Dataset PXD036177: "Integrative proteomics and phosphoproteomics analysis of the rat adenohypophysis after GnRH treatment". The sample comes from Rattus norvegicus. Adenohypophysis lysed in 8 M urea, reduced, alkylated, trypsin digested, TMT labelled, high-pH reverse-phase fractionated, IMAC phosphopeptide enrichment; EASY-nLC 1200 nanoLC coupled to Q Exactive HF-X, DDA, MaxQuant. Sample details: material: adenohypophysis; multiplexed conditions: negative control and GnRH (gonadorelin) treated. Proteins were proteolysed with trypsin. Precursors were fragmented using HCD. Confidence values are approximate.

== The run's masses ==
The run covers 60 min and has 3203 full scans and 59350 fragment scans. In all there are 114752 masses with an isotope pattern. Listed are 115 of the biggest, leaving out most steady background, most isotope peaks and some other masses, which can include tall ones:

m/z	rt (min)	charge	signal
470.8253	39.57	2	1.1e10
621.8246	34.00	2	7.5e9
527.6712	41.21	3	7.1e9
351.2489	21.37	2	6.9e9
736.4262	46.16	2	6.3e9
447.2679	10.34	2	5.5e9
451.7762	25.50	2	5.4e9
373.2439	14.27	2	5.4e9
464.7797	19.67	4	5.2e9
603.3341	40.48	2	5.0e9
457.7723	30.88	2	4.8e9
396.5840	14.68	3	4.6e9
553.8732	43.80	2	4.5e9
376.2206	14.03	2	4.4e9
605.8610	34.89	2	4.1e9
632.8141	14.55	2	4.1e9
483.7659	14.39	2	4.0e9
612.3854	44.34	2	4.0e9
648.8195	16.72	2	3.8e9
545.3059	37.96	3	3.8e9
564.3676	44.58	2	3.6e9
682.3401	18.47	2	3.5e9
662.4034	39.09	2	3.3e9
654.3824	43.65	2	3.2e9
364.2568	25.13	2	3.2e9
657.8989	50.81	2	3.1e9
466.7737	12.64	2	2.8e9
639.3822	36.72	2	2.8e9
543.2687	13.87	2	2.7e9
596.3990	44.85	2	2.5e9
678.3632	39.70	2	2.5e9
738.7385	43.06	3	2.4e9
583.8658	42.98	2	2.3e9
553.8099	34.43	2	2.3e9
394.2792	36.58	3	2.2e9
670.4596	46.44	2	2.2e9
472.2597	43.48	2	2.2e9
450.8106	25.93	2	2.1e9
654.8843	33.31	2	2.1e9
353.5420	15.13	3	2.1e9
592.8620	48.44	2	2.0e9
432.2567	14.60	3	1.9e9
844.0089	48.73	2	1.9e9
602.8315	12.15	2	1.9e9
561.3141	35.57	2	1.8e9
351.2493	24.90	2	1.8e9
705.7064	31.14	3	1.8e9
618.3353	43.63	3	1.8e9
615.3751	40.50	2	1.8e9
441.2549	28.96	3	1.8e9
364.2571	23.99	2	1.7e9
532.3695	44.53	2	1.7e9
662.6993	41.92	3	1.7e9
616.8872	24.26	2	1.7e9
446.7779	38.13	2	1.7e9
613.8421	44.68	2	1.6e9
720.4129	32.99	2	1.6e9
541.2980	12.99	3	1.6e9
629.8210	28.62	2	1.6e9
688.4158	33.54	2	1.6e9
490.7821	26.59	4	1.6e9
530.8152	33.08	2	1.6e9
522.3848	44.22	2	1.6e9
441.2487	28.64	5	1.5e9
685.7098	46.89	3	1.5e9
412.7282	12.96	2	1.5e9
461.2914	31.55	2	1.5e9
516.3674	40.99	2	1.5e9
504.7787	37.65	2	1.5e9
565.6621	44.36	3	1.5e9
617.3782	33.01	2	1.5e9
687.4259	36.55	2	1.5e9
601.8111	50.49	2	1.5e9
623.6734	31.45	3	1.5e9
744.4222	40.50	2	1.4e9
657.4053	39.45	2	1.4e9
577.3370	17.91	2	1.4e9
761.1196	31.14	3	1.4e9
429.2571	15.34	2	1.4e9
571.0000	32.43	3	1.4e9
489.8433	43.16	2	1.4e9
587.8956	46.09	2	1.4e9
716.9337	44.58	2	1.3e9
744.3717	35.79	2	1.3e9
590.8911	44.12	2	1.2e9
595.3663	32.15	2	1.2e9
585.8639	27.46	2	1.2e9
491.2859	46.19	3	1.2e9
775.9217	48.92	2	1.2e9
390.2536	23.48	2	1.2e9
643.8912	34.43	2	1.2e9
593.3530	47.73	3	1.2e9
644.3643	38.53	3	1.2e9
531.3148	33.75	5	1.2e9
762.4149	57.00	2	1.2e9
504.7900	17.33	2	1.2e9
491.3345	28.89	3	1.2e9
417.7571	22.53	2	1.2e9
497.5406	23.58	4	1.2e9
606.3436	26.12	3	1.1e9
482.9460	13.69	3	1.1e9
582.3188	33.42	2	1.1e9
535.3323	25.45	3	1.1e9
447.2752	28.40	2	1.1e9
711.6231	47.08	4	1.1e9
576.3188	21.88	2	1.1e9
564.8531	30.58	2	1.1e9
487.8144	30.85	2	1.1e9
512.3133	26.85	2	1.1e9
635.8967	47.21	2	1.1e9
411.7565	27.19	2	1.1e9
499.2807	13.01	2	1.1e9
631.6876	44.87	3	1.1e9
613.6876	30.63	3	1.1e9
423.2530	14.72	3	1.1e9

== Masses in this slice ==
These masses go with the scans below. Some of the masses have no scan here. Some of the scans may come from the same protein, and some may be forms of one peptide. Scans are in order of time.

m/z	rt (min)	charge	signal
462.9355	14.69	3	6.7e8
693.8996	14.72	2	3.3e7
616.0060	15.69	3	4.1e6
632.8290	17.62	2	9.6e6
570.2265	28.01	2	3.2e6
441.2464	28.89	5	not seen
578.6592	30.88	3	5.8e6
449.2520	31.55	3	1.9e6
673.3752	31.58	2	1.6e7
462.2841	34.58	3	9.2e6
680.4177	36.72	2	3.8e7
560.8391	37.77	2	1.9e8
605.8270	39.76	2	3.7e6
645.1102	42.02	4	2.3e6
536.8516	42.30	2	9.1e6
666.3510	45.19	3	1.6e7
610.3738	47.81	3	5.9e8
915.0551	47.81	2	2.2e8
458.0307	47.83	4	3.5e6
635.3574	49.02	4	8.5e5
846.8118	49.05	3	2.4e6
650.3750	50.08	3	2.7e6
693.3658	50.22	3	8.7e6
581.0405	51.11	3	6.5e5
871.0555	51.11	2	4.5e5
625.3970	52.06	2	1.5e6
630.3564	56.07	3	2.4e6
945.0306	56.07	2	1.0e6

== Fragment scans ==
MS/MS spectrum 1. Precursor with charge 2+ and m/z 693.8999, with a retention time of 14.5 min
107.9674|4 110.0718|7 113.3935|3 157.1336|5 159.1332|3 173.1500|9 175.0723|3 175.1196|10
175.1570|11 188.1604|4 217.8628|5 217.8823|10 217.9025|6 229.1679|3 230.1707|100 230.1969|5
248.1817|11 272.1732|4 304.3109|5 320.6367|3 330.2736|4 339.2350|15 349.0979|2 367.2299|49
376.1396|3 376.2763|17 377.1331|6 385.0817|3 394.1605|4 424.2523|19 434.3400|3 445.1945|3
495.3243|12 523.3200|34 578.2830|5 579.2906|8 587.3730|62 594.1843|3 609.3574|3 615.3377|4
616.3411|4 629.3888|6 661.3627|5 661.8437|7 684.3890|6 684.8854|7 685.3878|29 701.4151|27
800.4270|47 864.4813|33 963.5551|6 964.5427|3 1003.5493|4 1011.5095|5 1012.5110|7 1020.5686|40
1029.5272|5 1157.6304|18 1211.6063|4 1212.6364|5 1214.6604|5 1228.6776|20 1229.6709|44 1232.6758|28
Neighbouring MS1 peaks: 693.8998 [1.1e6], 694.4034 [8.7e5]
Assigned peaks:
376.2763  y1 +K[TMT6plex]
587.3730  y3 +PN
701.4151  y4 +N
864.4813  y5 +Y
963.5551  y6 +V
1020.5686  y7 +G
367.2299  b1 +[TMT6plex]-H
424.2523  b2 +G
523.3200  b3 +V
800.4270  b5 +YN
684.3890  y4-NH3
1003.5493  y7-NH3
339.2350  a1
495.3243  a3
685.3878  precursor-NH3²⁺
110.0718  imm. H
230.1707  whole tag
Match: [TMT6plex]-HGVYNPNK[TMT6plex]
How sure: 99%
Could also be: n/a
Source protein: Malate dehydrogenase, mitochondrial (Mdh2, P04636)

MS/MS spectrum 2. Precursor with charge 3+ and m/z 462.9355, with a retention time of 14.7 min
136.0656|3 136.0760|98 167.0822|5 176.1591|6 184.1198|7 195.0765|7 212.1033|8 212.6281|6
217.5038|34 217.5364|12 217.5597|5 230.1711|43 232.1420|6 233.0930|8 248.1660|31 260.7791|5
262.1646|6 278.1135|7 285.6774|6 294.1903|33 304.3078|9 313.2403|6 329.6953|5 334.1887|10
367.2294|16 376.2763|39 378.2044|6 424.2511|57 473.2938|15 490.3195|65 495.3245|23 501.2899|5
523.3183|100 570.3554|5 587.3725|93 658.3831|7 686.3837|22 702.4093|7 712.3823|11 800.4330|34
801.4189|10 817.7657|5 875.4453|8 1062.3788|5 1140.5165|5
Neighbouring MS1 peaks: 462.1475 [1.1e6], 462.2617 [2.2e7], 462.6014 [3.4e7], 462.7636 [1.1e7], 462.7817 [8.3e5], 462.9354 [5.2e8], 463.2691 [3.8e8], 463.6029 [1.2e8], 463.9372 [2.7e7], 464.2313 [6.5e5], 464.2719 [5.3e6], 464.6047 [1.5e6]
The same neutral mass as scan 1, in a different charge state and at about the same time. Recurring here: that scan's b1, b2, b3, b5, y1 and y3.
Assigned peaks:
376.2763  y1 +K[TMT6plex]
490.3195  y2 +N
587.3725  y3 +P
294.1903  y3²⁺
367.2294  b1 +[TMT6plex]-H
184.1198  b1²⁺
424.2511  b2 +G
212.6281  b2²⁺
523.3183  b3 +V
262.1646  b3²⁺
686.3837  b4 +Y
800.4330  b5 +N
473.2938  y2-NH3
285.6774  y3-NH3²⁺
495.3245  a3
212.1033  internal NP
278.1135  internal YN
136.0760  imm. Y
230.1711  whole tag
Match: [TMT6plex]-HGVYNPNK[TMT6plex]
How sure: 99%
Could also be: n/a
Source protein: Malate dehydrogenase, mitochondrial (Mdh2, P04636)

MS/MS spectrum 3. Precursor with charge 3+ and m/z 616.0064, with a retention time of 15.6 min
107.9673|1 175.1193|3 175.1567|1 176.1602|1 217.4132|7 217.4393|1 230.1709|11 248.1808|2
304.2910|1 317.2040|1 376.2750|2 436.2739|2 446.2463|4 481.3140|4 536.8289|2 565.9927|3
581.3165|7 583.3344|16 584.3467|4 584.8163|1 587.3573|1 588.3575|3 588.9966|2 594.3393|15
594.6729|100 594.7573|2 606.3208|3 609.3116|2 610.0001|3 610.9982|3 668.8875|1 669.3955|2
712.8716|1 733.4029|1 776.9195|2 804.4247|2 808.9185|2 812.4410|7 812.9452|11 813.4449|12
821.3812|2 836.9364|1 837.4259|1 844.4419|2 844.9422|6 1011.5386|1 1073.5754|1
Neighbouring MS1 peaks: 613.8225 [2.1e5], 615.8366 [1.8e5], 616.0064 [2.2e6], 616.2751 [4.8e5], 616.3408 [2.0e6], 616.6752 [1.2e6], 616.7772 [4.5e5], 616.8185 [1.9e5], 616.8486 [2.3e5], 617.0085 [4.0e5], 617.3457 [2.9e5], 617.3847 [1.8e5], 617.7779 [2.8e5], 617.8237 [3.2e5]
Assigned peaks:
376.2750  y1 +K[TMT6plex]
481.3140  y5²⁺
317.2040  b1 +[TMT6plex]-S
446.2463  b2 +E
609.3116  b3 +Y
536.8289  y6-H2O²⁺
581.3165  a3
594.6729  precursor-CH4SO³⁺
610.0001  precursor-H2O³⁺
230.1709  whole tag
Match: [TMT6plex]-SEYM[Oxidation]EGGNK[TMT6plex]K[TMT6plex]
How sure: 60%
Could also be: n/a
Source protein: Aminopeptidase N (Anpep, P15684), if the peptide is right

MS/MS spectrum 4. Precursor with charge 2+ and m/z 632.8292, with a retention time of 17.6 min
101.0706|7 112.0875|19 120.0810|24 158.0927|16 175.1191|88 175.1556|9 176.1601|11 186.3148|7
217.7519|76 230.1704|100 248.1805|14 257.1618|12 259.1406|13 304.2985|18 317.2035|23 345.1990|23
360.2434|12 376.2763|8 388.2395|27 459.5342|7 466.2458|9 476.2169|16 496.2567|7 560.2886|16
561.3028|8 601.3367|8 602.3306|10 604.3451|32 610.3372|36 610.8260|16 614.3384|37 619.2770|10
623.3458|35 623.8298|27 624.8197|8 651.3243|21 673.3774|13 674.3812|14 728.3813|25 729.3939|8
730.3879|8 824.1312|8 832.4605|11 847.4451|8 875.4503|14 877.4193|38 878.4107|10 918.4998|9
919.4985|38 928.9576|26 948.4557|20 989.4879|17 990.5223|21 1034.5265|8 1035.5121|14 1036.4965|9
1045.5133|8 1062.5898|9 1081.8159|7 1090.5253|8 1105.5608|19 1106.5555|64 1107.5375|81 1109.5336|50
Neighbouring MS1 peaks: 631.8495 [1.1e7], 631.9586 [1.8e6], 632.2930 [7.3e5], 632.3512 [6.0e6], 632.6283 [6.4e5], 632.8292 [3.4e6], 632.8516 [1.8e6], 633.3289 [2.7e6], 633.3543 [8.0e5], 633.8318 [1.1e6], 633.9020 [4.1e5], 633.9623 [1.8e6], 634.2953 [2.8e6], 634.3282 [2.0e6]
Assigned peaks:
175.1191  y1 +R
651.3243  y5
877.4193  y7 +PE
948.4557  y8 +A
317.2035  b1 +[TMT6plex]-S
388.2395  b2 +A
614.3384  b4 +PE
728.3813  b5 +N
875.4503  b6 +F
989.4879  b7 +N
158.0927  y1-NH3
259.1406  y2-NH3
360.2434  a2
623.8298  precursor-H2O²⁺
112.0875  imm. R-NH3
120.0810  imm. F
230.1704  whole tag
Match: [TMT6plex]-SAPENFNTR
How sure: 99%
Could also be: n/a
Source protein: Glypican 6 (Gpc6, A0ABK0M181)

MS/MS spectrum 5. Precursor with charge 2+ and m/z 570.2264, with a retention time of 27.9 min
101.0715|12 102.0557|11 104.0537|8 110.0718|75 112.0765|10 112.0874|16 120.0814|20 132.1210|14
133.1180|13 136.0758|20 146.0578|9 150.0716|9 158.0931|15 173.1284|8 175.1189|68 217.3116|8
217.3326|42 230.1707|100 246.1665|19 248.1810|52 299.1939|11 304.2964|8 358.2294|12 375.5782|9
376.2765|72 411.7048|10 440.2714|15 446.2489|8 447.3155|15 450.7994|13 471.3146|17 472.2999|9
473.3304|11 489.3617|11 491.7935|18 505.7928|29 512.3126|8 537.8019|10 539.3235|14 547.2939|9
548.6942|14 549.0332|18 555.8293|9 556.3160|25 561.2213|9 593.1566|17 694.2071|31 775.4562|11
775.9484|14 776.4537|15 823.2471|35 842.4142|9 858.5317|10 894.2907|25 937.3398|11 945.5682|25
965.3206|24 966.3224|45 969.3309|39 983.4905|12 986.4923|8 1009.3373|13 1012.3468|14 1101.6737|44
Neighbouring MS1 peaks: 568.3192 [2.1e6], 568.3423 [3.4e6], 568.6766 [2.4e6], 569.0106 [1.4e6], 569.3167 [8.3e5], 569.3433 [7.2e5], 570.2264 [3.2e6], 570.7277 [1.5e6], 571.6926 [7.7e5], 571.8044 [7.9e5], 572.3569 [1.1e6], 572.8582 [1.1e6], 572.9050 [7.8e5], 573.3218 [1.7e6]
Assigned peaks: nothing assigned
Match: unidentified

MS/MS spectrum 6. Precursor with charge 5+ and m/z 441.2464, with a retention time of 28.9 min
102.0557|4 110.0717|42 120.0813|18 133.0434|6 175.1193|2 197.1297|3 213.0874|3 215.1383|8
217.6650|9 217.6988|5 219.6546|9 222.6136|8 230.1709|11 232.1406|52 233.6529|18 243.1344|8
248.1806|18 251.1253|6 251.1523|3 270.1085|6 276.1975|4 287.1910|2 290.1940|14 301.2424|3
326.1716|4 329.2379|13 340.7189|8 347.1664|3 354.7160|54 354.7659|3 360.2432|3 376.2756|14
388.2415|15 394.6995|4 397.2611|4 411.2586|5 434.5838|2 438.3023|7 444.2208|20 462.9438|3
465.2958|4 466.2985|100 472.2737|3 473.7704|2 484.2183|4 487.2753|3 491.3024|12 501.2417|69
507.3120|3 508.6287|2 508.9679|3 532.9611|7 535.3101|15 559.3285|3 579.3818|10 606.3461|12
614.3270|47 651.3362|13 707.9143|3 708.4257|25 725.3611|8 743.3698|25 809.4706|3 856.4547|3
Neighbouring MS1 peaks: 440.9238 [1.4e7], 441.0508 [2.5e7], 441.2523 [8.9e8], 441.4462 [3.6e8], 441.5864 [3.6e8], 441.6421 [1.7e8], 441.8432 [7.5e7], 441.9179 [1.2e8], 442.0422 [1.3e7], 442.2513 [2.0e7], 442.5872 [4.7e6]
Assigned peaks: nothing assigned
Match: no reliable match
Several fragments fit a peptide of similar m/z: [TMT6plex]-VHIEIGPDGR (3+, m/z 441.25): y1 175.1193, y2 232.1406, y3 347.1664, y4 444.2208, b2 466.2985, y5 501.2417, b3 579.3818, y6 614.3270, b4 708.4257, y7 743.3698, y8 856.4547

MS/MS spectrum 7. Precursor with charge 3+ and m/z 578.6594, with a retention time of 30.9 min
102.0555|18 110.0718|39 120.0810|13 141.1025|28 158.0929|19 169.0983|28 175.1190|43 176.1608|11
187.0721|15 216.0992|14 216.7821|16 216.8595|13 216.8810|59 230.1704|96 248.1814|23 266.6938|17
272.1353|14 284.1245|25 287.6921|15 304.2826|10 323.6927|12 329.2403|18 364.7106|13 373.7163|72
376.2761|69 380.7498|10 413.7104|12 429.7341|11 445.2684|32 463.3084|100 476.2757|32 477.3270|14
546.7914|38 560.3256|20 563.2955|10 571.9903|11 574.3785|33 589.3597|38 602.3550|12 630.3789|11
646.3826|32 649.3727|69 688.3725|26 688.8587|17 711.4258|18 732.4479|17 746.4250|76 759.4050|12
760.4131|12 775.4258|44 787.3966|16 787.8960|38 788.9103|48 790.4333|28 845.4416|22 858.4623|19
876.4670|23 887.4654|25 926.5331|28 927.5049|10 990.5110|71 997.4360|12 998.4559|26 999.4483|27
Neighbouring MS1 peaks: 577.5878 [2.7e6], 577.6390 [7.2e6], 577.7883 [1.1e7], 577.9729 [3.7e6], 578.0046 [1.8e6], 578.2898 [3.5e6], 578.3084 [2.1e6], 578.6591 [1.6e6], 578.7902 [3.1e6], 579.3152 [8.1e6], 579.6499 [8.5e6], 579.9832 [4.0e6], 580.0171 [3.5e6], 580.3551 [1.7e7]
Assigned peaks:
376.2761  y1 +K[TMT6plex]
266.6938  y2²⁺ +R
380.7498  y4²⁺ +LD
445.2684  y5²⁺ +E
602.3550  b3 +[TMT6plex]-QLM
845.4416  b5 +QD
630.3789  y3-NH3
102.0555  imm. E
230.1704  whole tag
Match: [TMT6plex]-QLMQDELDRK[TMT6plex]
How sure: 55%
Could also be: n/a
Source protein: Unconventional myosin-Va (Myo5a, Q9QYF3), if the peptide is right

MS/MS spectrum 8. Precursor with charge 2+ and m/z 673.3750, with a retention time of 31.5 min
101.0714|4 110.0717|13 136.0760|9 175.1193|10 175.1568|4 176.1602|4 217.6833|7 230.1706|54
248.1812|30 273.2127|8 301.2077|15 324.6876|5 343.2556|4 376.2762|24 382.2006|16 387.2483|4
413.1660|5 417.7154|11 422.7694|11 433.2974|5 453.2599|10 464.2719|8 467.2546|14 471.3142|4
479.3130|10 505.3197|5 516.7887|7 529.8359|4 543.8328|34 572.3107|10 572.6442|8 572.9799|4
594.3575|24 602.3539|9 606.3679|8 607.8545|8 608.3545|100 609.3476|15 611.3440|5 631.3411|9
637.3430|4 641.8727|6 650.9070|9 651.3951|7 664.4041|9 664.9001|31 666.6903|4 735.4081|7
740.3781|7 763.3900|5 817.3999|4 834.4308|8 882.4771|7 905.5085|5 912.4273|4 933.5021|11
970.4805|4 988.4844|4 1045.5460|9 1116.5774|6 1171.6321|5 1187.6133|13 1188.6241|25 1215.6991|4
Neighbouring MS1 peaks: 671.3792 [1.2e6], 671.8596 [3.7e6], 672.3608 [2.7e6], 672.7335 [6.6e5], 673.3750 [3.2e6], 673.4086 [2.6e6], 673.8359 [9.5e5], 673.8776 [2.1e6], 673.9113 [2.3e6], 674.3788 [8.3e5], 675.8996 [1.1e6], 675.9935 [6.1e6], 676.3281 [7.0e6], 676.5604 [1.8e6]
Assigned peaks:
376.2762  y1 +K[TMT6plex]
505.3197  y2 +E
606.3679  y3 +T
735.4081  y4 +E
882.4771  y5 +F
1045.5460  y6 +Y
301.2077  b1 +[TMT6plex]-A
464.2719  b2 +Y
611.3440  b3 +F
740.3781  b4 +E
970.4805  b6 +TE
273.2127  a1
136.0760  imm. Y
230.1706  whole tag
Match: [TMT6plex]-AYFETEK[TMT6plex]
How sure: 99%
Could also be: n/a
Source protein: G1 to S phase transition 1 (Gspt1, M0RC00)

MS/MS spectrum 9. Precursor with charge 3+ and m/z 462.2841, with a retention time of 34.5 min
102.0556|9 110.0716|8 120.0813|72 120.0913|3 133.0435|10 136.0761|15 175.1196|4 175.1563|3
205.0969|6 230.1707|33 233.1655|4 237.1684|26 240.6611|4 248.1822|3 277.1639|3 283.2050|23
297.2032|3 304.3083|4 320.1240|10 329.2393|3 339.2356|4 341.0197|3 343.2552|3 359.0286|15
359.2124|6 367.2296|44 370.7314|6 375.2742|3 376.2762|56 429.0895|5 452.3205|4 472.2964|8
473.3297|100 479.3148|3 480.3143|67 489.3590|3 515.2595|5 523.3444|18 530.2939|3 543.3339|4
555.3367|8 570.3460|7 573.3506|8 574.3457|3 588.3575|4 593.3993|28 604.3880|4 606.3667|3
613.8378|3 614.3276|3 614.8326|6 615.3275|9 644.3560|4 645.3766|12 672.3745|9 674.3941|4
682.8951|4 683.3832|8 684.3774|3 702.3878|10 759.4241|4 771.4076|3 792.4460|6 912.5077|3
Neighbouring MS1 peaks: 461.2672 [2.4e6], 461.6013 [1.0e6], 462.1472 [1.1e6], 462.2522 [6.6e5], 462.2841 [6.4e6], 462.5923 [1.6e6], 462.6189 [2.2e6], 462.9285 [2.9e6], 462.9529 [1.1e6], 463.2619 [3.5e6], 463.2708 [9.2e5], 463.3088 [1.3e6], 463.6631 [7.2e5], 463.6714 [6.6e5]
Assigned peaks:
376.2762  y1 +K[TMT6plex]
473.3297  y2 +P
237.1684  y2²⁺
588.3575  y3 +D
645.3766  y4 +G
792.4460  y5 +F
367.2296  b1 +[TMT6plex]-H
480.3143  b2 +L
240.6611  b2²⁺
593.3993  b3 +I
297.2032  b3²⁺
912.5077  b6 +FGD
570.3460  y3-H2O
339.2356  a1
452.3205  a2
205.0969  internal FG
320.1240  internal FGD
110.0716  imm. H
120.0813  imm. F
230.1707  whole tag
Match: [TMT6plex]-HLIFGDPK[TMT6plex]
How sure: 99%
Could also be: n/a
Source protein: Ndnl2 protein (Nsmce3, Q4KM72)

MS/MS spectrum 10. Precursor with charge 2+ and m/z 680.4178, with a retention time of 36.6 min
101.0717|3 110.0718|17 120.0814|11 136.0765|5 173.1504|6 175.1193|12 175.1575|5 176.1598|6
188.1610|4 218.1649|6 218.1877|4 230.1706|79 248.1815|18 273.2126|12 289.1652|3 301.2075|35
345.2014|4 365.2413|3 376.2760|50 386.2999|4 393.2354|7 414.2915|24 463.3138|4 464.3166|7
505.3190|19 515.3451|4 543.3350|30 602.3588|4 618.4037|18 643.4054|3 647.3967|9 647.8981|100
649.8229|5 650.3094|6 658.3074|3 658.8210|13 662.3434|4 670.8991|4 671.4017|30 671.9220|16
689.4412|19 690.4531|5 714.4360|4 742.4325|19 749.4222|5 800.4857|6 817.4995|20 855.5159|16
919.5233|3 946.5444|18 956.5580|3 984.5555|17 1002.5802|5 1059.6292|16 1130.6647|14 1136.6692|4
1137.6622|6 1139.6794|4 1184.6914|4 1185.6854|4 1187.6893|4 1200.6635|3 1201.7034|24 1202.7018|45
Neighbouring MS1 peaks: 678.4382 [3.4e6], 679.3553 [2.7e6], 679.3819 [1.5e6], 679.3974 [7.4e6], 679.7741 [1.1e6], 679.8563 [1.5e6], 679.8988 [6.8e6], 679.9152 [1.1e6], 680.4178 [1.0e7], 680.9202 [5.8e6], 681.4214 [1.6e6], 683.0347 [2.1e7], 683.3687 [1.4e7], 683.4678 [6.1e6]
Assigned peaks:
376.2760  y1 +K[TMT6plex]
505.3190  y2 +E
618.4037  y3 +L
689.4412  y4 +A
817.4995  y5 +Q
946.5444  y6 +E
1059.6292  y7 +L
301.2075  b1 +[TMT6plex]-A
414.2915  b2 +L
543.3350  b3 +E
742.4325  b5 +QA
855.5159  b6 +L
984.5555  b7 +E
273.2126  a1
386.2999  a2
515.3451  a3
714.4360  a5
956.5580  a7
101.0717  imm. Q
230.1706  whole tag
Match: [TMT6plex]-ALEQALEK[TMT6plex]
How sure: 99%
Could also be: n/a
Source protein: Aminopeptidase N (Anpep, P15684)

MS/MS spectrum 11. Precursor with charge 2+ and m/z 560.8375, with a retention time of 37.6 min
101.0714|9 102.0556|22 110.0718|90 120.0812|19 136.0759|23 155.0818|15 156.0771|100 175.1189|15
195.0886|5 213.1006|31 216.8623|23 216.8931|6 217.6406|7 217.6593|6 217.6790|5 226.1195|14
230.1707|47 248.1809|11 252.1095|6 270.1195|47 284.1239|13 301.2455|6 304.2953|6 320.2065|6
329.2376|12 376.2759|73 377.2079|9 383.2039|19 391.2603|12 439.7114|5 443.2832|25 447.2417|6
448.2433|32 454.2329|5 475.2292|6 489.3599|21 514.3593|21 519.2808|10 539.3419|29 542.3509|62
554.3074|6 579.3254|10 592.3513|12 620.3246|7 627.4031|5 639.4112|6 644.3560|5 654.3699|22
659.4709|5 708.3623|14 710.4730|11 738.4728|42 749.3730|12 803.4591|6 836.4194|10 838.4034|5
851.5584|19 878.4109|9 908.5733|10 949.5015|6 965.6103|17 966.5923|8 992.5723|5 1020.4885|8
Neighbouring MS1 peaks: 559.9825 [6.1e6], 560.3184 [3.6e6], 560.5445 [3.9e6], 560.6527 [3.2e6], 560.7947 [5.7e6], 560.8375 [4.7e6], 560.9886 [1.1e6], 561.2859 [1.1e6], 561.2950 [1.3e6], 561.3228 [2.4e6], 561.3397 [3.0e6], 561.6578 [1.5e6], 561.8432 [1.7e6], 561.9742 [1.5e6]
Assigned peaks:
156.0771  y1 +H
213.1006  y2 +G
270.1195  y3 +G
383.2039  y4 +I
579.3254  y6 +PV
329.2376  b1 +[TMT6plex]-V
443.2832  b2 +N
542.3509  b3 +V
639.4112  b4 +P
738.4728  b5 +V
851.5584  b6 +I
908.5733  b7 +G
965.6103  b8 +G
195.0886  y2-H2O
252.1095  y3-H2O
301.2455  a1
514.3593  a3
710.4730  a5
110.0718  imm. H
230.1707  whole tag
Match: [TMT6plex]-VNVPVIGGH
How sure: 99%
Could also be: n/a
Source protein: Malate dehydrogenase, mitochondrial (Mdh2, P04636)

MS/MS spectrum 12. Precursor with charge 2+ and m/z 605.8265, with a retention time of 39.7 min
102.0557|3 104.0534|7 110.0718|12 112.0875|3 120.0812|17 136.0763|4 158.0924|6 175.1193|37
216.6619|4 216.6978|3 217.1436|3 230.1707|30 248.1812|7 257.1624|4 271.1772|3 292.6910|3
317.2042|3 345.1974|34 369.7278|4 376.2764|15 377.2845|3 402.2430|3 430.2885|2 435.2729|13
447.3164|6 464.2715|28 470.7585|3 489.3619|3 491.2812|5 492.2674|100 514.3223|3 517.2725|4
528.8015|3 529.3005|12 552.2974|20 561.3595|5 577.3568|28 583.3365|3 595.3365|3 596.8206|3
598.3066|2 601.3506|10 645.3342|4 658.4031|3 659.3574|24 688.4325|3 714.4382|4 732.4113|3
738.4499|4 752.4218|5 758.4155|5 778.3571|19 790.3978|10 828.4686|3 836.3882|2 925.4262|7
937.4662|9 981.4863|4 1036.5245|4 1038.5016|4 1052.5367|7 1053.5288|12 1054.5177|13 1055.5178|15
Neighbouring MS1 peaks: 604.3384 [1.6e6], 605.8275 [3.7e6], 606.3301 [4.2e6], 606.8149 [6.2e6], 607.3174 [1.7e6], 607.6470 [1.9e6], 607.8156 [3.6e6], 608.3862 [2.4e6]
Assigned peaks:
175.1193  y1 +R
552.2974  y4 +MFV
317.2042  b1 +[TMT6plex]-S
430.2885  b2 +L
659.3574  b4 +ND
790.3978  b5 +M
937.4662  b6 +F
158.0924  y1-NH3
257.1624  y2-NH3
596.8206  precursor-H2O²⁺
104.0534  imm. M
112.0875  imm. R-NH3
120.0812  imm. F
230.1707  whole tag
Match: [TMT6plex]-SLNDMFVR
How sure: 99%
Could also be: n/a
Source protein: Glypican 6 (Gpc6, A0ABK0M181)
Likely co-fragmented peptide: [TMT6plex]-NLGSINTELQDVQR (3+, m/z 606.00): b3 514.3223, y4 517.2725, b4 601.3506, y5 645.3342, b5 714.4382, y6 758.4155

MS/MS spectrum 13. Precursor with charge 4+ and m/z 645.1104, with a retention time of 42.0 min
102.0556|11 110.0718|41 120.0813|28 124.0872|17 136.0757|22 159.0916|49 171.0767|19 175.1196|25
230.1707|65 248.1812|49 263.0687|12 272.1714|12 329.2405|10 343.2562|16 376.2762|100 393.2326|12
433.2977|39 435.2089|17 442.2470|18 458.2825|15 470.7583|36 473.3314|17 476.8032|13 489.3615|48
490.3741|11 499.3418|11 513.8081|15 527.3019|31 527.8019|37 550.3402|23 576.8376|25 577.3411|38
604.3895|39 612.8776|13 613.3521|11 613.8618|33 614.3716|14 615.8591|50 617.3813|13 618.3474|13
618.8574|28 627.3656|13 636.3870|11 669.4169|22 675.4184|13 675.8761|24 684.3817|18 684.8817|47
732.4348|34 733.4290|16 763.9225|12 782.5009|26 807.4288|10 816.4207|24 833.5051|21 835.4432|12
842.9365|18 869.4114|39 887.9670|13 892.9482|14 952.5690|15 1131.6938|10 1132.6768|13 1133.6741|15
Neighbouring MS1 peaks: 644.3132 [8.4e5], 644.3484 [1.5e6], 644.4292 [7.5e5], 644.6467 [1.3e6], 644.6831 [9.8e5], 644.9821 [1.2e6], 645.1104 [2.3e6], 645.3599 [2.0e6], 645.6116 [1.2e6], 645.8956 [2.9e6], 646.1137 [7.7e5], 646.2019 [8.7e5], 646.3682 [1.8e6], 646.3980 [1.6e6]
Assigned peaks:
376.2762  y1 +K[TMT6plex]
489.3615  y2 +L
604.3895  y3 +N[Deamidated]
675.4184  y4 +A
732.4348  y5 +G
833.5051  y6 +T
476.8032  b4²⁺
550.3402  b5²⁺ +F
615.8591  b6²⁺ +M
816.4207  b10²⁺
807.4288  b10-H2O²⁺
110.0718  imm. H
120.0813  imm. F
230.1707  whole tag
Match: [TMT6plex]-K[TMT6plex]DIHFMPC[Carbamidomethyl]SGLTGAN[Deamidated]LK[TMT6plex]
How sure: 85%
Could also be: [TMT6plex]-K[TMT6plex]DIHFMPC[Carbamidomethyl]SGLTGAN[Deamidated]IK[TMT6plex] (confidence 10%)
Leucine and isoleucine cannot be told apart here.
Source protein: G1 to S phase transition 1 (Gspt1, M0RC00)

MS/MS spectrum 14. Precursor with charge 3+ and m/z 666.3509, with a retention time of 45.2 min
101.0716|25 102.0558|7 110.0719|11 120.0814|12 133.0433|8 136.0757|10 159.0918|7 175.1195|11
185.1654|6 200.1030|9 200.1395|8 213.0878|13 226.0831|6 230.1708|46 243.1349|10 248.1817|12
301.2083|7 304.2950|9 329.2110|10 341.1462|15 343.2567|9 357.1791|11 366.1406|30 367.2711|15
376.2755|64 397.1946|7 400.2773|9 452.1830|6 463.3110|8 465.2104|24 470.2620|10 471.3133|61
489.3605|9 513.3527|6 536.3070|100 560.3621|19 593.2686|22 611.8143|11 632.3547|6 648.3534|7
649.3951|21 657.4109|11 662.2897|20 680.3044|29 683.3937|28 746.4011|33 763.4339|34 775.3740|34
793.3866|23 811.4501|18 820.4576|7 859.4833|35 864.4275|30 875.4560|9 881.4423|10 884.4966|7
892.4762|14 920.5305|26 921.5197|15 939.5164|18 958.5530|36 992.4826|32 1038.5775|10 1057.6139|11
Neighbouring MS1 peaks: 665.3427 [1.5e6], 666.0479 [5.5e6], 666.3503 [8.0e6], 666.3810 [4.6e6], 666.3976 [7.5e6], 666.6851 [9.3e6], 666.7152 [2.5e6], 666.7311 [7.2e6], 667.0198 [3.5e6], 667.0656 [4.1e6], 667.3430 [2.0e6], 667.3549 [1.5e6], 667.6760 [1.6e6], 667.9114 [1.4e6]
Assigned peaks:
376.2755  y1 +K[TMT6plex]
536.3070  y2 +C[Carbamidomethyl]
649.3951  y3 +L
763.4339  y4 +N
892.4762  y5 +E
366.1406  b3 +[Acetyl]-ADH
465.2104  b4 +V
593.2686  b5 +Q
680.3044  b6 +S
793.3866  b7 +L
397.1946  b7²⁺
864.4275  b8 +A
992.4826  b9 +Q
746.4011  y4-NH3
875.4560  y5-NH3
662.2897  b6-H2O
775.3740  b7-H2O
200.1030  internal AQ
243.1349  internal LE
357.1791  internal LEN
470.2620  internal LENL
101.0716  imm. Q
102.0558  imm. E
110.0719  imm. H
133.0433  imm. C(cam)
230.1708  whole tag
Match: [Acetyl]-ADHVQSLAQLENLC[Carbamidomethyl]K[TMT6plex]
How sure: 99%
Could also be: n/a
Source protein: Exportin 7 (Xpo7, A0A0G2JWA3)
Likely co-fragmented peptide: [TMT6plex]-LQPDQQVVINC[Carbamidomethyl]AIIR (3+, m/z 666.05): y1 175.1195, b2 471.3133, y5 632.3547, b4 683.3937, b5 811.4501, y7 859.4833, b6 939.5164, y8 958.5530, b7 1038.5775, y9 1057.6139

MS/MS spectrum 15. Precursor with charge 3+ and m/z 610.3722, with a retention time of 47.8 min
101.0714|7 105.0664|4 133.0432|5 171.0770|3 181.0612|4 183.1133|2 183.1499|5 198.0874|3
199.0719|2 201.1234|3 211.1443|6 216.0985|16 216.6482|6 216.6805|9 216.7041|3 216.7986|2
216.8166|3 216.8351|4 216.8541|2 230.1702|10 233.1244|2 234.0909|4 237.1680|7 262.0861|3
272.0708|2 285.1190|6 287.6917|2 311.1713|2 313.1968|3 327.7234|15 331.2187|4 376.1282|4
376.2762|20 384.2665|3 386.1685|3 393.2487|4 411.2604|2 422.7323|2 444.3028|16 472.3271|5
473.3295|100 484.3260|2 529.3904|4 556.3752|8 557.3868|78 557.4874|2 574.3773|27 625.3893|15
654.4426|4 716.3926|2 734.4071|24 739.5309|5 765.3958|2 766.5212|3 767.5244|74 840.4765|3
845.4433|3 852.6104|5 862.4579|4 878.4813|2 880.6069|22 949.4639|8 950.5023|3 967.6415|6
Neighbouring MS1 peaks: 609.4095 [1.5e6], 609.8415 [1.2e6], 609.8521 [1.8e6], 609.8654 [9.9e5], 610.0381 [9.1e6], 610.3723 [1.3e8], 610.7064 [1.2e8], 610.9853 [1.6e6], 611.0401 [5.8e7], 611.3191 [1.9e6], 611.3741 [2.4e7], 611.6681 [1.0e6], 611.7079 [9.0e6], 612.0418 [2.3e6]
Assigned peaks:
376.2762  y1 +K[TMT6plex]
473.3295  y2 +P
237.1680  y2²⁺
574.3773  y3 +T
287.6917  y3²⁺
734.4071  y4 +C[Carbamidomethyl]
331.2187  b1 +[TMT6plex]-T
444.3028  b2 +I
557.3868  b3 +I
654.4426  b4 +P
767.5244  b5 +L
880.6069  b6 +I
967.6415  b7 +S
716.3926  y4-H2O
845.4433  y5-NH3
422.7323  y5-H2O²⁺
529.3904  a3
739.5309  a5
852.6104  a6
183.1133  internal IS-H2O
183.1499  internal IP-CO
198.0874  internal SQ-H2O
201.1234  internal IS
211.1443  internal IP
216.0985  internal SQ
234.0909  internal C[Carbamidomethyl]T-CO
262.0861  internal C[Carbamidomethyl]T
376.1282  internal SQC[Carbamidomethyl]
411.2604  internal PLIS
101.0714  imm. Q
133.0432  imm. C(cam)
230.1702  whole tag
Match: [TMT6plex]-TIIPLISQC[Carbamidomethyl]TPK[TMT6plex]
How sure: 99%
Could also be: n/a
Source protein: Malate dehydrogenase, mitochondrial (Mdh2, P04636)

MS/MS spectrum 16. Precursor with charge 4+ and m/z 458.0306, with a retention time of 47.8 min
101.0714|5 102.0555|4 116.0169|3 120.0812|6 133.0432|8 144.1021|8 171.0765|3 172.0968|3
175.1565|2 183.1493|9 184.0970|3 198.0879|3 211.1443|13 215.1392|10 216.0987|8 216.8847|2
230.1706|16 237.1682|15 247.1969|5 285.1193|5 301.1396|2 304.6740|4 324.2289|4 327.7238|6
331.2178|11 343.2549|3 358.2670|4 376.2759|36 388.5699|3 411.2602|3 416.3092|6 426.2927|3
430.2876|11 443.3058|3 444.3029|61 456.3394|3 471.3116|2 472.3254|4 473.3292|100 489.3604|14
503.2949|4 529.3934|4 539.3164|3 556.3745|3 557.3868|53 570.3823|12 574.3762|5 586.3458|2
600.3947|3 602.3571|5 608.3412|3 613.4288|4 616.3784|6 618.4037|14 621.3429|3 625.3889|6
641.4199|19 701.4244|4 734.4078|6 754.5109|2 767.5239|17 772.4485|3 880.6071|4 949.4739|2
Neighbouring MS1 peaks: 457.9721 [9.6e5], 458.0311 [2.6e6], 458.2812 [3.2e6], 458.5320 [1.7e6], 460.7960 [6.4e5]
The same neutral mass as scan 15, at another charge and at about the same time. The peaks in common include that scan's b3, b5, b6, y1, y2, y2²⁺, y3 and y4.
Assigned peaks:
376.2759  y1 +K[TMT6plex]
473.3292  y2 +P
237.1682  y2²⁺
574.3762  y3 +T
734.4078  y4 +C[Carbamidomethyl]
331.2178  b1 +[TMT6plex]-T
444.3029  b2 +I
557.3868  b3 +I
767.5239  b5 +PL
880.6071  b6 +I
358.2670  y1-H2O
426.2927  b2-H2O
416.3092  a2
529.3934  a3
183.1493  internal IP-CO
198.0879  internal SQ-H2O
211.1443  internal IP
216.0987  internal SQ
324.2289  internal IIP
411.2602  internal PLIS
539.3164  internal PLISQ
101.0714  imm. Q
133.0432  imm. C(cam)
230.1706  whole tag
Match: [TMT6plex]-TIIPLISQC[Carbamidomethyl]TPK[TMT6plex]
How sure: 99%
Could also be: n/a
Source protein: Malate dehydrogenase, mitochondrial (Mdh2, P04636)

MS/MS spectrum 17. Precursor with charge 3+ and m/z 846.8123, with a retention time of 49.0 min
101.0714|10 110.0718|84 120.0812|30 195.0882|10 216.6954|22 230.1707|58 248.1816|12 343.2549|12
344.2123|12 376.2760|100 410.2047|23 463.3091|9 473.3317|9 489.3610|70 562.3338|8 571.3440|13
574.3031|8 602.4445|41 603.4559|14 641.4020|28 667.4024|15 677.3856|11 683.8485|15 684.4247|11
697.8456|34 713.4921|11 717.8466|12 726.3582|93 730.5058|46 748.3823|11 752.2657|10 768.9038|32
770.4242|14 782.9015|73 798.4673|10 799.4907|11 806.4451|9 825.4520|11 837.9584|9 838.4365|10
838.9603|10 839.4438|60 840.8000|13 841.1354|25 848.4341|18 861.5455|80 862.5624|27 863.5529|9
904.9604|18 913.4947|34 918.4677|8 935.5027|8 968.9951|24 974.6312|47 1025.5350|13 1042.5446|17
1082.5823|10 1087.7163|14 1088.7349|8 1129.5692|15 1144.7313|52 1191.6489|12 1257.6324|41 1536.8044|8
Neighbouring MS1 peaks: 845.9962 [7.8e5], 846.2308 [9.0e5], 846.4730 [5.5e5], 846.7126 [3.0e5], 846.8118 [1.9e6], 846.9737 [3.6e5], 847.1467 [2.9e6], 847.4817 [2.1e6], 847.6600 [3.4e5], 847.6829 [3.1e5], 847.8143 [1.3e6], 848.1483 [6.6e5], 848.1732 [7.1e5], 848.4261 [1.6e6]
Assigned peaks:
376.2760  y1 +K[TMT6plex]
489.3610  y2 +L
602.4445  y3 +L
730.5058  y4 +Q
861.5455  y5 +M
974.6312  y6 +L
1087.7163  y7 +L
1144.7313  y8 +G
641.4020  y9²⁺ +H
344.2123  b1 +[TMT6plex]-N
571.3440  b3 +LN
684.4247  b4 +L
798.4673  b5 +N
913.4947  b6 +D
1042.5446  b7 +E
1129.5692  b8 +S
1257.6324  b9 +Q
697.8456  b10²⁺ +H
726.3582  b11²⁺ +G
782.9015  b12²⁺ +L
839.4438  b13²⁺ +L
904.9604  b14²⁺ +M
968.9951  b15²⁺ +Q
1025.5350  b16²⁺ +L
667.4024  b4-NH3
717.8466  b11-NH3²⁺
840.8000  precursor-H2O³⁺
841.1354  precursor-NH3³⁺
195.0882  internal HG
101.0714  imm. Q
110.0718  imm. H
230.1707  whole tag
Match: [TMT6plex]-NLNLNDESQHGLLMQLLK[TMT6plex]
How sure: 99%
Could also be: n/a
Source protein: Exportin 7 (Xpo7, A0A0G2JWA3)

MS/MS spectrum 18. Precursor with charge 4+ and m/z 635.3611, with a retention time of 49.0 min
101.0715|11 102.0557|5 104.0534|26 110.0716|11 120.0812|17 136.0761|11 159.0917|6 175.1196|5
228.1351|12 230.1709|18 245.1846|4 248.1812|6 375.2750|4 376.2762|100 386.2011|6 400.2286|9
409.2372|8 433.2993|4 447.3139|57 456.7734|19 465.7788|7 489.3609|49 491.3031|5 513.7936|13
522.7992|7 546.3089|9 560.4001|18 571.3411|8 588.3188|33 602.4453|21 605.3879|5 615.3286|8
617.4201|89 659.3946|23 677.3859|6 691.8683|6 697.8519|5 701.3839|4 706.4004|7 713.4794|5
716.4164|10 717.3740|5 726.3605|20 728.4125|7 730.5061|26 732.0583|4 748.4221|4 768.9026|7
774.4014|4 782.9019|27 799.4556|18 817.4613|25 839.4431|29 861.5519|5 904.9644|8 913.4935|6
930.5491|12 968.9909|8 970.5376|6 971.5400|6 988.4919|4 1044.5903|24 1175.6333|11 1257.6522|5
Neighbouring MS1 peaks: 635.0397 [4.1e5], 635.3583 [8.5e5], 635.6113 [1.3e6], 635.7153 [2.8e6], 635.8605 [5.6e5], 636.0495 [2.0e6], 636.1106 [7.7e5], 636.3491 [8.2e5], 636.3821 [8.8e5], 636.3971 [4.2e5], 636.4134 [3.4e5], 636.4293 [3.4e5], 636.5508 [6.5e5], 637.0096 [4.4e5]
Same neutral mass as scan 17, at another charge and at about the same time. Recurring here: that scan's b13²⁺, b14²⁺, b15²⁺, y1, y2, y3, y4 and y5.
Assigned peaks:
376.2762  y1 +K[TMT6plex]
489.3609  y2 +L
245.1846  y2²⁺
602.4453  y3 +L
730.5061  y4 +Q
861.5519  y5 +M
571.3411  b3 +[TMT6plex]-NLN
913.4935  b6 +LND
697.8519  b10²⁺
726.3605  b11²⁺ +G
782.9019  b12²⁺ +L
839.4431  b13²⁺ +L
904.9644  b14²⁺ +M
968.9909  b15²⁺ +Q
713.4794  y4-NH3
101.0715  imm. Q
102.0557  imm. E
104.0534  imm. M
110.0716  imm. H
230.1709  whole tag
Match: [TMT6plex]-NLNLNDESQHGLLMQLLK[TMT6plex]
How sure: 95%
Could also be: n/a
Source protein: Exportin 7 (Xpo7, A0A0G2JWA3)
Likely co-fragmented peptide: [TMT6plex]-TNTIGTLNMLGLAK[TMT6plex] (3+, m/z 635.72): y2 447.3139, b3 546.3089, y3 560.4001, y4 617.4201, b4 659.3946, b5 716.4164, b6 817.4613, b7 930.5491, b8 1044.5903, b9 1175.6333

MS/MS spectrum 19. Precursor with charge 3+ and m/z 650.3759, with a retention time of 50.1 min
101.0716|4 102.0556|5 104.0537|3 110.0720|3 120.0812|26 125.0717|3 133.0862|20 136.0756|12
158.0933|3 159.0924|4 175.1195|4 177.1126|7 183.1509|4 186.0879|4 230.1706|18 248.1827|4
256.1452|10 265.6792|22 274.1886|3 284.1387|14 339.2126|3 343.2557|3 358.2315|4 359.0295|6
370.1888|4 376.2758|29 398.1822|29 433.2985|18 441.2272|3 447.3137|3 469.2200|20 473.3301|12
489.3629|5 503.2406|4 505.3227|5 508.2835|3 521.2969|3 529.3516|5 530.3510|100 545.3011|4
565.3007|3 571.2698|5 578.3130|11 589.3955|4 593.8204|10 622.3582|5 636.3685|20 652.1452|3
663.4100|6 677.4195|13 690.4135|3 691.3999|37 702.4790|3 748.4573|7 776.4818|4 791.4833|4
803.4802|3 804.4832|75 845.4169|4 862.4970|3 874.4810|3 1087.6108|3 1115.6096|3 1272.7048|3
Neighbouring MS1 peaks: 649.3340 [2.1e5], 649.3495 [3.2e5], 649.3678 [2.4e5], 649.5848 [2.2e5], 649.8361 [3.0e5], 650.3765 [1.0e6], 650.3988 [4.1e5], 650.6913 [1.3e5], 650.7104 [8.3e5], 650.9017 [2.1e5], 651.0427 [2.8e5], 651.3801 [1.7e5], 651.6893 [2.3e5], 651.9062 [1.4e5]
Assigned peaks:
376.2758  y1 +K[TMT6plex]
433.2985  y2 +G
530.3510  y3 +P
265.6792  y3²⁺
677.4195  y4 +F
339.2126  y4²⁺
748.4573  y5 +A
862.4970  y6 +N
358.2315  b1 +[TMT6plex]-Q
521.2969  b2 +Y
578.3130  b3 +G
691.3999  b4 +I
804.4832  b5 +I
1087.6108  b7 +PW
1272.7048  b9 +NA
158.0933  internal NA-CO
186.0879  internal NA
256.1452  internal PW-CO
284.1387  internal PW
398.1822  internal PWN
469.2200  internal PWNA
101.0716  imm. Q
120.0812  imm. F
136.0756  imm. Y
159.0924  imm. W
230.1706  whole tag
Match: [TMT6plex]-QYGIIPWNAFPGK[TMT6plex]
How sure: 99%
Could also be: n/a
Source protein: Neuronal membrane glycoprotein M6-b (Gpm6b, Q9JJK1)

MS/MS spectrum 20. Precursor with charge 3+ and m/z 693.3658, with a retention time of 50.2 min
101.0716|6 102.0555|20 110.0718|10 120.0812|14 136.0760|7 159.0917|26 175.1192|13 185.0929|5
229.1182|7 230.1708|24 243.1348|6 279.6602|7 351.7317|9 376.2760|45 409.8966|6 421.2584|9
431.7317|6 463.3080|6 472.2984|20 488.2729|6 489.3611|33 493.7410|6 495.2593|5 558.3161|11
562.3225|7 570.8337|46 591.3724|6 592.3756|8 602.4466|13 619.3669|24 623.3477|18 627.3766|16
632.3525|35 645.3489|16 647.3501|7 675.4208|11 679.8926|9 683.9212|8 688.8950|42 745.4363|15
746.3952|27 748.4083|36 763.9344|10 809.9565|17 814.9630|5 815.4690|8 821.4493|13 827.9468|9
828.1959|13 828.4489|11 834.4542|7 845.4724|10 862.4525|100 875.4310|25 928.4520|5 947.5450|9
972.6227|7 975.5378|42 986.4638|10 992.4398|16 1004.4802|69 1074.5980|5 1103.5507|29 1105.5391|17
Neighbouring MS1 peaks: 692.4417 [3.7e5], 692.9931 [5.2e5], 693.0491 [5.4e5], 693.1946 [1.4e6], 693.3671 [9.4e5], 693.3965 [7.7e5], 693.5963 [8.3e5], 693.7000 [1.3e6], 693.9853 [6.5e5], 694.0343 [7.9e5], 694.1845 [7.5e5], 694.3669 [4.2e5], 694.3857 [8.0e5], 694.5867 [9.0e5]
Assigned peaks:
175.1192  y1 +R
421.2584  y3 +FV
558.3161  y4 +H
279.6602  y4²⁺
645.3489  y5 +S
746.3952  y6 +T
875.4310  y7 +E
1004.4802  y8 +E
1103.5507  y9 +V
472.2984  b2 +[TMT6plex]-LE
619.3669  b3 +F
748.4083  b4 +E
862.4525  b5 +N
975.5378  b6 +L
1074.5980  b7 +V
986.4638  y8-H2O
493.7410  y8-H2O²⁺
591.3724  a3
834.4542  a5
947.5450  a6
229.1182  internal VE
102.0555  imm. E
110.0718  imm. H
120.0812  imm. F
230.1708  whole tag
Match: [TMT6plex]-LEFENLVEETSHFVR
How sure: 99%
Could also be: n/a
Source protein: Glypican 6 (Gpc6, A0ABK0M181)

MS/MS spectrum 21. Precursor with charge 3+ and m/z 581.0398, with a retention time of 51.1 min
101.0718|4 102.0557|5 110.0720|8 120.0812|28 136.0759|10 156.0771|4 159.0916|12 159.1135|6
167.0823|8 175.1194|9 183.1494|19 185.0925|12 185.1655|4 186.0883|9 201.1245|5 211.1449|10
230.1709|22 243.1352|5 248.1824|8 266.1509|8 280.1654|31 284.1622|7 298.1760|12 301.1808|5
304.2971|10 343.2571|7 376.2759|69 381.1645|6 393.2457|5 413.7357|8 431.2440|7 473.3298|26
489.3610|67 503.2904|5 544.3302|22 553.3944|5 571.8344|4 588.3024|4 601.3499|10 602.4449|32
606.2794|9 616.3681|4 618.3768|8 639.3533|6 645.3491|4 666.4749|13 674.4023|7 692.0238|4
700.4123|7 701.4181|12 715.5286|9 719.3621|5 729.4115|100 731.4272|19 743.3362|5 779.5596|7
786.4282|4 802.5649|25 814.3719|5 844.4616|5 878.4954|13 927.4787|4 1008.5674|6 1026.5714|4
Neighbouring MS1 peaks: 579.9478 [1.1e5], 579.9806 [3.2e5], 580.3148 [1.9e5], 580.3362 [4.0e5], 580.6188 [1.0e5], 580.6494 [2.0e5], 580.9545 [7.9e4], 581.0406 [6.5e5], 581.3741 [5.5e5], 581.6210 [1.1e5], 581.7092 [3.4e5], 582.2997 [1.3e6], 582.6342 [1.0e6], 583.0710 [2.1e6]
Assigned peaks:
376.2759  y1 +K[TMT6plex]
489.3610  y2 +L
602.4449  y3 +L
715.5286  y4 +L
802.5649  y5 +S
431.2440  b3 +[TMT6plex]-SGG
544.3302  b4 +I
601.3499  b5 +G
729.4115  b6 +Q
1026.5714  b9 +PLS
1008.5674  b9-H2O
701.4181  a6
183.1494  internal PL-CO
186.0883  internal GQ
201.1245  internal LS
211.1449  internal PL
280.1654  internal PLS-H2O
298.1760  internal PLS
101.0718  imm. Q
230.1709  whole tag
Match: [TMT6plex]-SGGIGQPLSLLLK[TMT6plex]
How sure: 99%
Could also be: n/a
Source protein: Malate dehydrogenase, mitochondrial (Mdh2, P04636)

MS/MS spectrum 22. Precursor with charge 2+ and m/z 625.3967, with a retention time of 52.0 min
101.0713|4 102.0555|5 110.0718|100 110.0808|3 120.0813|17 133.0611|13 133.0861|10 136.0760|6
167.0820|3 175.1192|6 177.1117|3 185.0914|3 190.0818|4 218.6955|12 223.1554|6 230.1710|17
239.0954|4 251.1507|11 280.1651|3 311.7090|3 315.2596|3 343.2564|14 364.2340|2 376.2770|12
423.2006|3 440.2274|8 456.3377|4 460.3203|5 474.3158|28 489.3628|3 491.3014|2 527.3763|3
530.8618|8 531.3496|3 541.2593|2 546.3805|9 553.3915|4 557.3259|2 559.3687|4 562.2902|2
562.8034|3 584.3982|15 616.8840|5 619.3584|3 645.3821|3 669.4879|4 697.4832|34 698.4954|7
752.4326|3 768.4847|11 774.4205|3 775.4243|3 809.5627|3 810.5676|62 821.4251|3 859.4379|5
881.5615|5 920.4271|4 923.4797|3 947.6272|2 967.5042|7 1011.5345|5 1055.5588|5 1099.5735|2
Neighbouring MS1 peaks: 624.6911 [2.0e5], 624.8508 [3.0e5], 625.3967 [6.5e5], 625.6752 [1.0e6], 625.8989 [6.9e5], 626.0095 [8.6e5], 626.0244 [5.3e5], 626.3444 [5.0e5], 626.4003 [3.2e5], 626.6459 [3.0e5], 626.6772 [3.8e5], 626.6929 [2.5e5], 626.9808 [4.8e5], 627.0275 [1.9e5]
Assigned peaks:
133.0611  y1 +N
190.0818  y2 +G
440.2274  y4 +HL
343.2564  b1 +[TMT6plex]-I
456.3377  b2 +L
527.3763  b3 +A
584.3982  b4 +G
697.4832  b5 +I
810.5676  b6 +L
947.6272  b7 +H
474.3158  b7²⁺
530.8618  b8²⁺ +L
559.3687  b9²⁺ +G
423.2006  y4-NH3
315.2596  a1
669.4879  a5
616.8840  precursor-NH3²⁺
223.1554  internal LH-CO
251.1507  internal LH
364.2340  internal ILH
110.0718  imm. H
230.1710  whole tag
Match: [TMT6plex]-ILAGILHLGN
How sure: 85%
Could also be: [TMT6plex]-LLAGILHLGN (confidence 10%)
Leucine and isoleucine cannot be told apart here.
Source protein: Unconventional myosin-Va (Myo5a, Q9QYF3) (or a close relative)

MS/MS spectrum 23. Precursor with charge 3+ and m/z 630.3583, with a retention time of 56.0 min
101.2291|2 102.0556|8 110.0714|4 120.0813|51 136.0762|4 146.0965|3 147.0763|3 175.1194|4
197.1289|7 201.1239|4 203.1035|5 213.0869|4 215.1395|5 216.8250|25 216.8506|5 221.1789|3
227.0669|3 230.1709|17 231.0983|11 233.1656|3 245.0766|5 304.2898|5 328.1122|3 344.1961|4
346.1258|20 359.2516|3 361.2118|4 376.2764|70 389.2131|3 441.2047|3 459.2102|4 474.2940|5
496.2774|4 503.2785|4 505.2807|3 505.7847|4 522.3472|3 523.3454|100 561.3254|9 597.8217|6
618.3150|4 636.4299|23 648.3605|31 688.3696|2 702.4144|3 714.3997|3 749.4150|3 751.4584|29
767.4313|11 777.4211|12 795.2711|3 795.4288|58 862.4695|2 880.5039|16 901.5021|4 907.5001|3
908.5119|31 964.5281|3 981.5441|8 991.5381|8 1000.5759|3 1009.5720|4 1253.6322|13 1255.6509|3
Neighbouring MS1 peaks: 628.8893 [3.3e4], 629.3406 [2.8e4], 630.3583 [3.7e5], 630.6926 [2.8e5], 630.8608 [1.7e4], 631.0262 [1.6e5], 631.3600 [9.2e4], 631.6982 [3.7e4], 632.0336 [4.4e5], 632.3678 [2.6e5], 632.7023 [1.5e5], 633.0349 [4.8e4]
Assigned peaks:
376.2764  y1 +K[TMT6plex]
523.3454  y2 +F
636.4299  y3 +L
751.4584  y4 +D
880.5039  y5 +E
981.5441  y6 +T
361.2118  b1 +[TMT6plex]-M
474.2940  b2 +L
561.3254  b3 +S
648.3605  b4 +S
795.4288  b5 +F
908.5119  b6 +L
1253.6322  b9 +TED
359.2516  y1-NH3
964.5281  y6-NH3
777.4211  b5-H2O
767.4313  a5
197.1289  internal LT-H2O
201.1239  internal LS
203.1035  internal TE-CO
213.0869  internal TE-H2O
215.1395  internal LT
227.0669  internal ED-H2O
231.0983  internal TE
245.0766  internal ED
328.1122  internal TED-H2O
346.1258  internal TED
459.2102  internal LTED
102.0556  imm. E
120.0813  imm. F
230.1709  whole tag
Match: [TMT6plex]-MLSSFLTEDLFK[TMT6plex]
How sure: 99%
Could also be: n/a
Source protein: Aminopeptidase N (Anpep, P15684)

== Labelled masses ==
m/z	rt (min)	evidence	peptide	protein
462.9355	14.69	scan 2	[TMT6plex]-HGVYNPNK[TMT6plex]	Mdh2
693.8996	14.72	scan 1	[TMT6plex]-HGVYNPNK[TMT6plex]	Mdh2
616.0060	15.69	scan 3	[TMT6plex]-SEYM[Oxidation]EGGNK[TMT6plex]K[TMT6plex] (uncertain)	Anpep, if the peptide is right
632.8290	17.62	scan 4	[TMT6plex]-SAPENFNTR	Gpc6
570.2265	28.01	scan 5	no label	-
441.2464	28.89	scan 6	no label	-
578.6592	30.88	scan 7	[TMT6plex]-QLMQDELDRK[TMT6plex] (uncertain)	Myo5a, if the peptide is right
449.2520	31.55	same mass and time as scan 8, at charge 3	[TMT6plex]-AYFETEK[TMT6plex]	Gspt1
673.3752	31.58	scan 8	[TMT6plex]-AYFETEK[TMT6plex]	Gspt1
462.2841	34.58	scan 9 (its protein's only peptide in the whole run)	[TMT6plex]-HLIFGDPK[TMT6plex]	Nsmce3 (rests on one peptide)
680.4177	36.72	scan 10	[TMT6plex]-ALEQALEK[TMT6plex]	Anpep
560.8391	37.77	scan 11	[TMT6plex]-VNVPVIGGH	Mdh2
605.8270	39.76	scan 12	[TMT6plex]-SLNDMFVR	Gpc6
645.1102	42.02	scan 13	[TMT6plex]-K[TMT6plex]DIHFMPC[Carbamidomethyl]SGLTGAN[Deamidated]LK[TMT6plex]	Gspt1
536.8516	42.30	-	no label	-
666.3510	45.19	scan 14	[Acetyl]-ADHVQSLAQLENLC[Carbamidomethyl]K[TMT6plex]	Xpo7
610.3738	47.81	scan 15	[TMT6plex]-TIIPLISQC[Carbamidomethyl]TPK[TMT6plex]	Mdh2
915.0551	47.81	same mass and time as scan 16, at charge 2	[TMT6plex]-TIIPLISQC[Carbamidomethyl]TPK[TMT6plex]	Mdh2
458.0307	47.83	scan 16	[TMT6plex]-TIIPLISQC[Carbamidomethyl]TPK[TMT6plex]	Mdh2
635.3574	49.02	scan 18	[TMT6plex]-NLNLNDESQHGLLMQLLK[TMT6plex]	Xpo7
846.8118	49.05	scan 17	[TMT6plex]-NLNLNDESQHGLLMQLLK[TMT6plex]	Xpo7
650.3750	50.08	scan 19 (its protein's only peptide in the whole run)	[TMT6plex]-QYGIIPWNAFPGK[TMT6plex]	Gpm6b (rests on one peptide)
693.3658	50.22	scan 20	[TMT6plex]-LEFENLVEETSHFVR	Gpc6
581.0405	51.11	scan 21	[TMT6plex]-SGGIGQPLSLLLK[TMT6plex]	Mdh2
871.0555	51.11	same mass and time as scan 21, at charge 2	[TMT6plex]-SGGIGQPLSLLLK[TMT6plex]	Mdh2
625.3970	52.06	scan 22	[TMT6plex]-ILAGILHLGN	Myo5a (or a close relative)
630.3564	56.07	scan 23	[TMT6plex]-MLSSFLTEDLFK[TMT6plex]	Anpep
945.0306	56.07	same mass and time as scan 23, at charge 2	[TMT6plex]-MLSSFLTEDLFK[TMT6plex]	Anpep

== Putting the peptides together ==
- Scans 1, 2, 11, 15, 16 and 21: 4 peptides of Malate dehydrogenase, mitochondrial (Mdh2, P04636). These scans cover residues 33-45, 158-165, 192-200 and 204-215 of its 338 residues.
- Scans 4, 12 and 20: 3 peptides of Glypican 6 (Gpc6, A0ABK0M181). These scans cover residues 113-127, 151-158 and 387-395 of its 587 residues.
- Scans 8 and 13: 2 peptides of G1 to S phase transition 1 (Gspt1, M0RC00). These scans cover residues 282-288 and 391-407 of its 636 residues.
- Scans 10 and 23: 2 peptides of Aminopeptidase N (Anpep, P15684). These scans cover residues 485-496 and 935-942 of its 965 residues. Scan 3 may belong here too.
- Scans 14, 17 and 18: 2 peptides of Exportin 7 (Xpo7, A0A0G2JWA3). These scans cover residues 2-16 and 204-221 of its 1088 residues.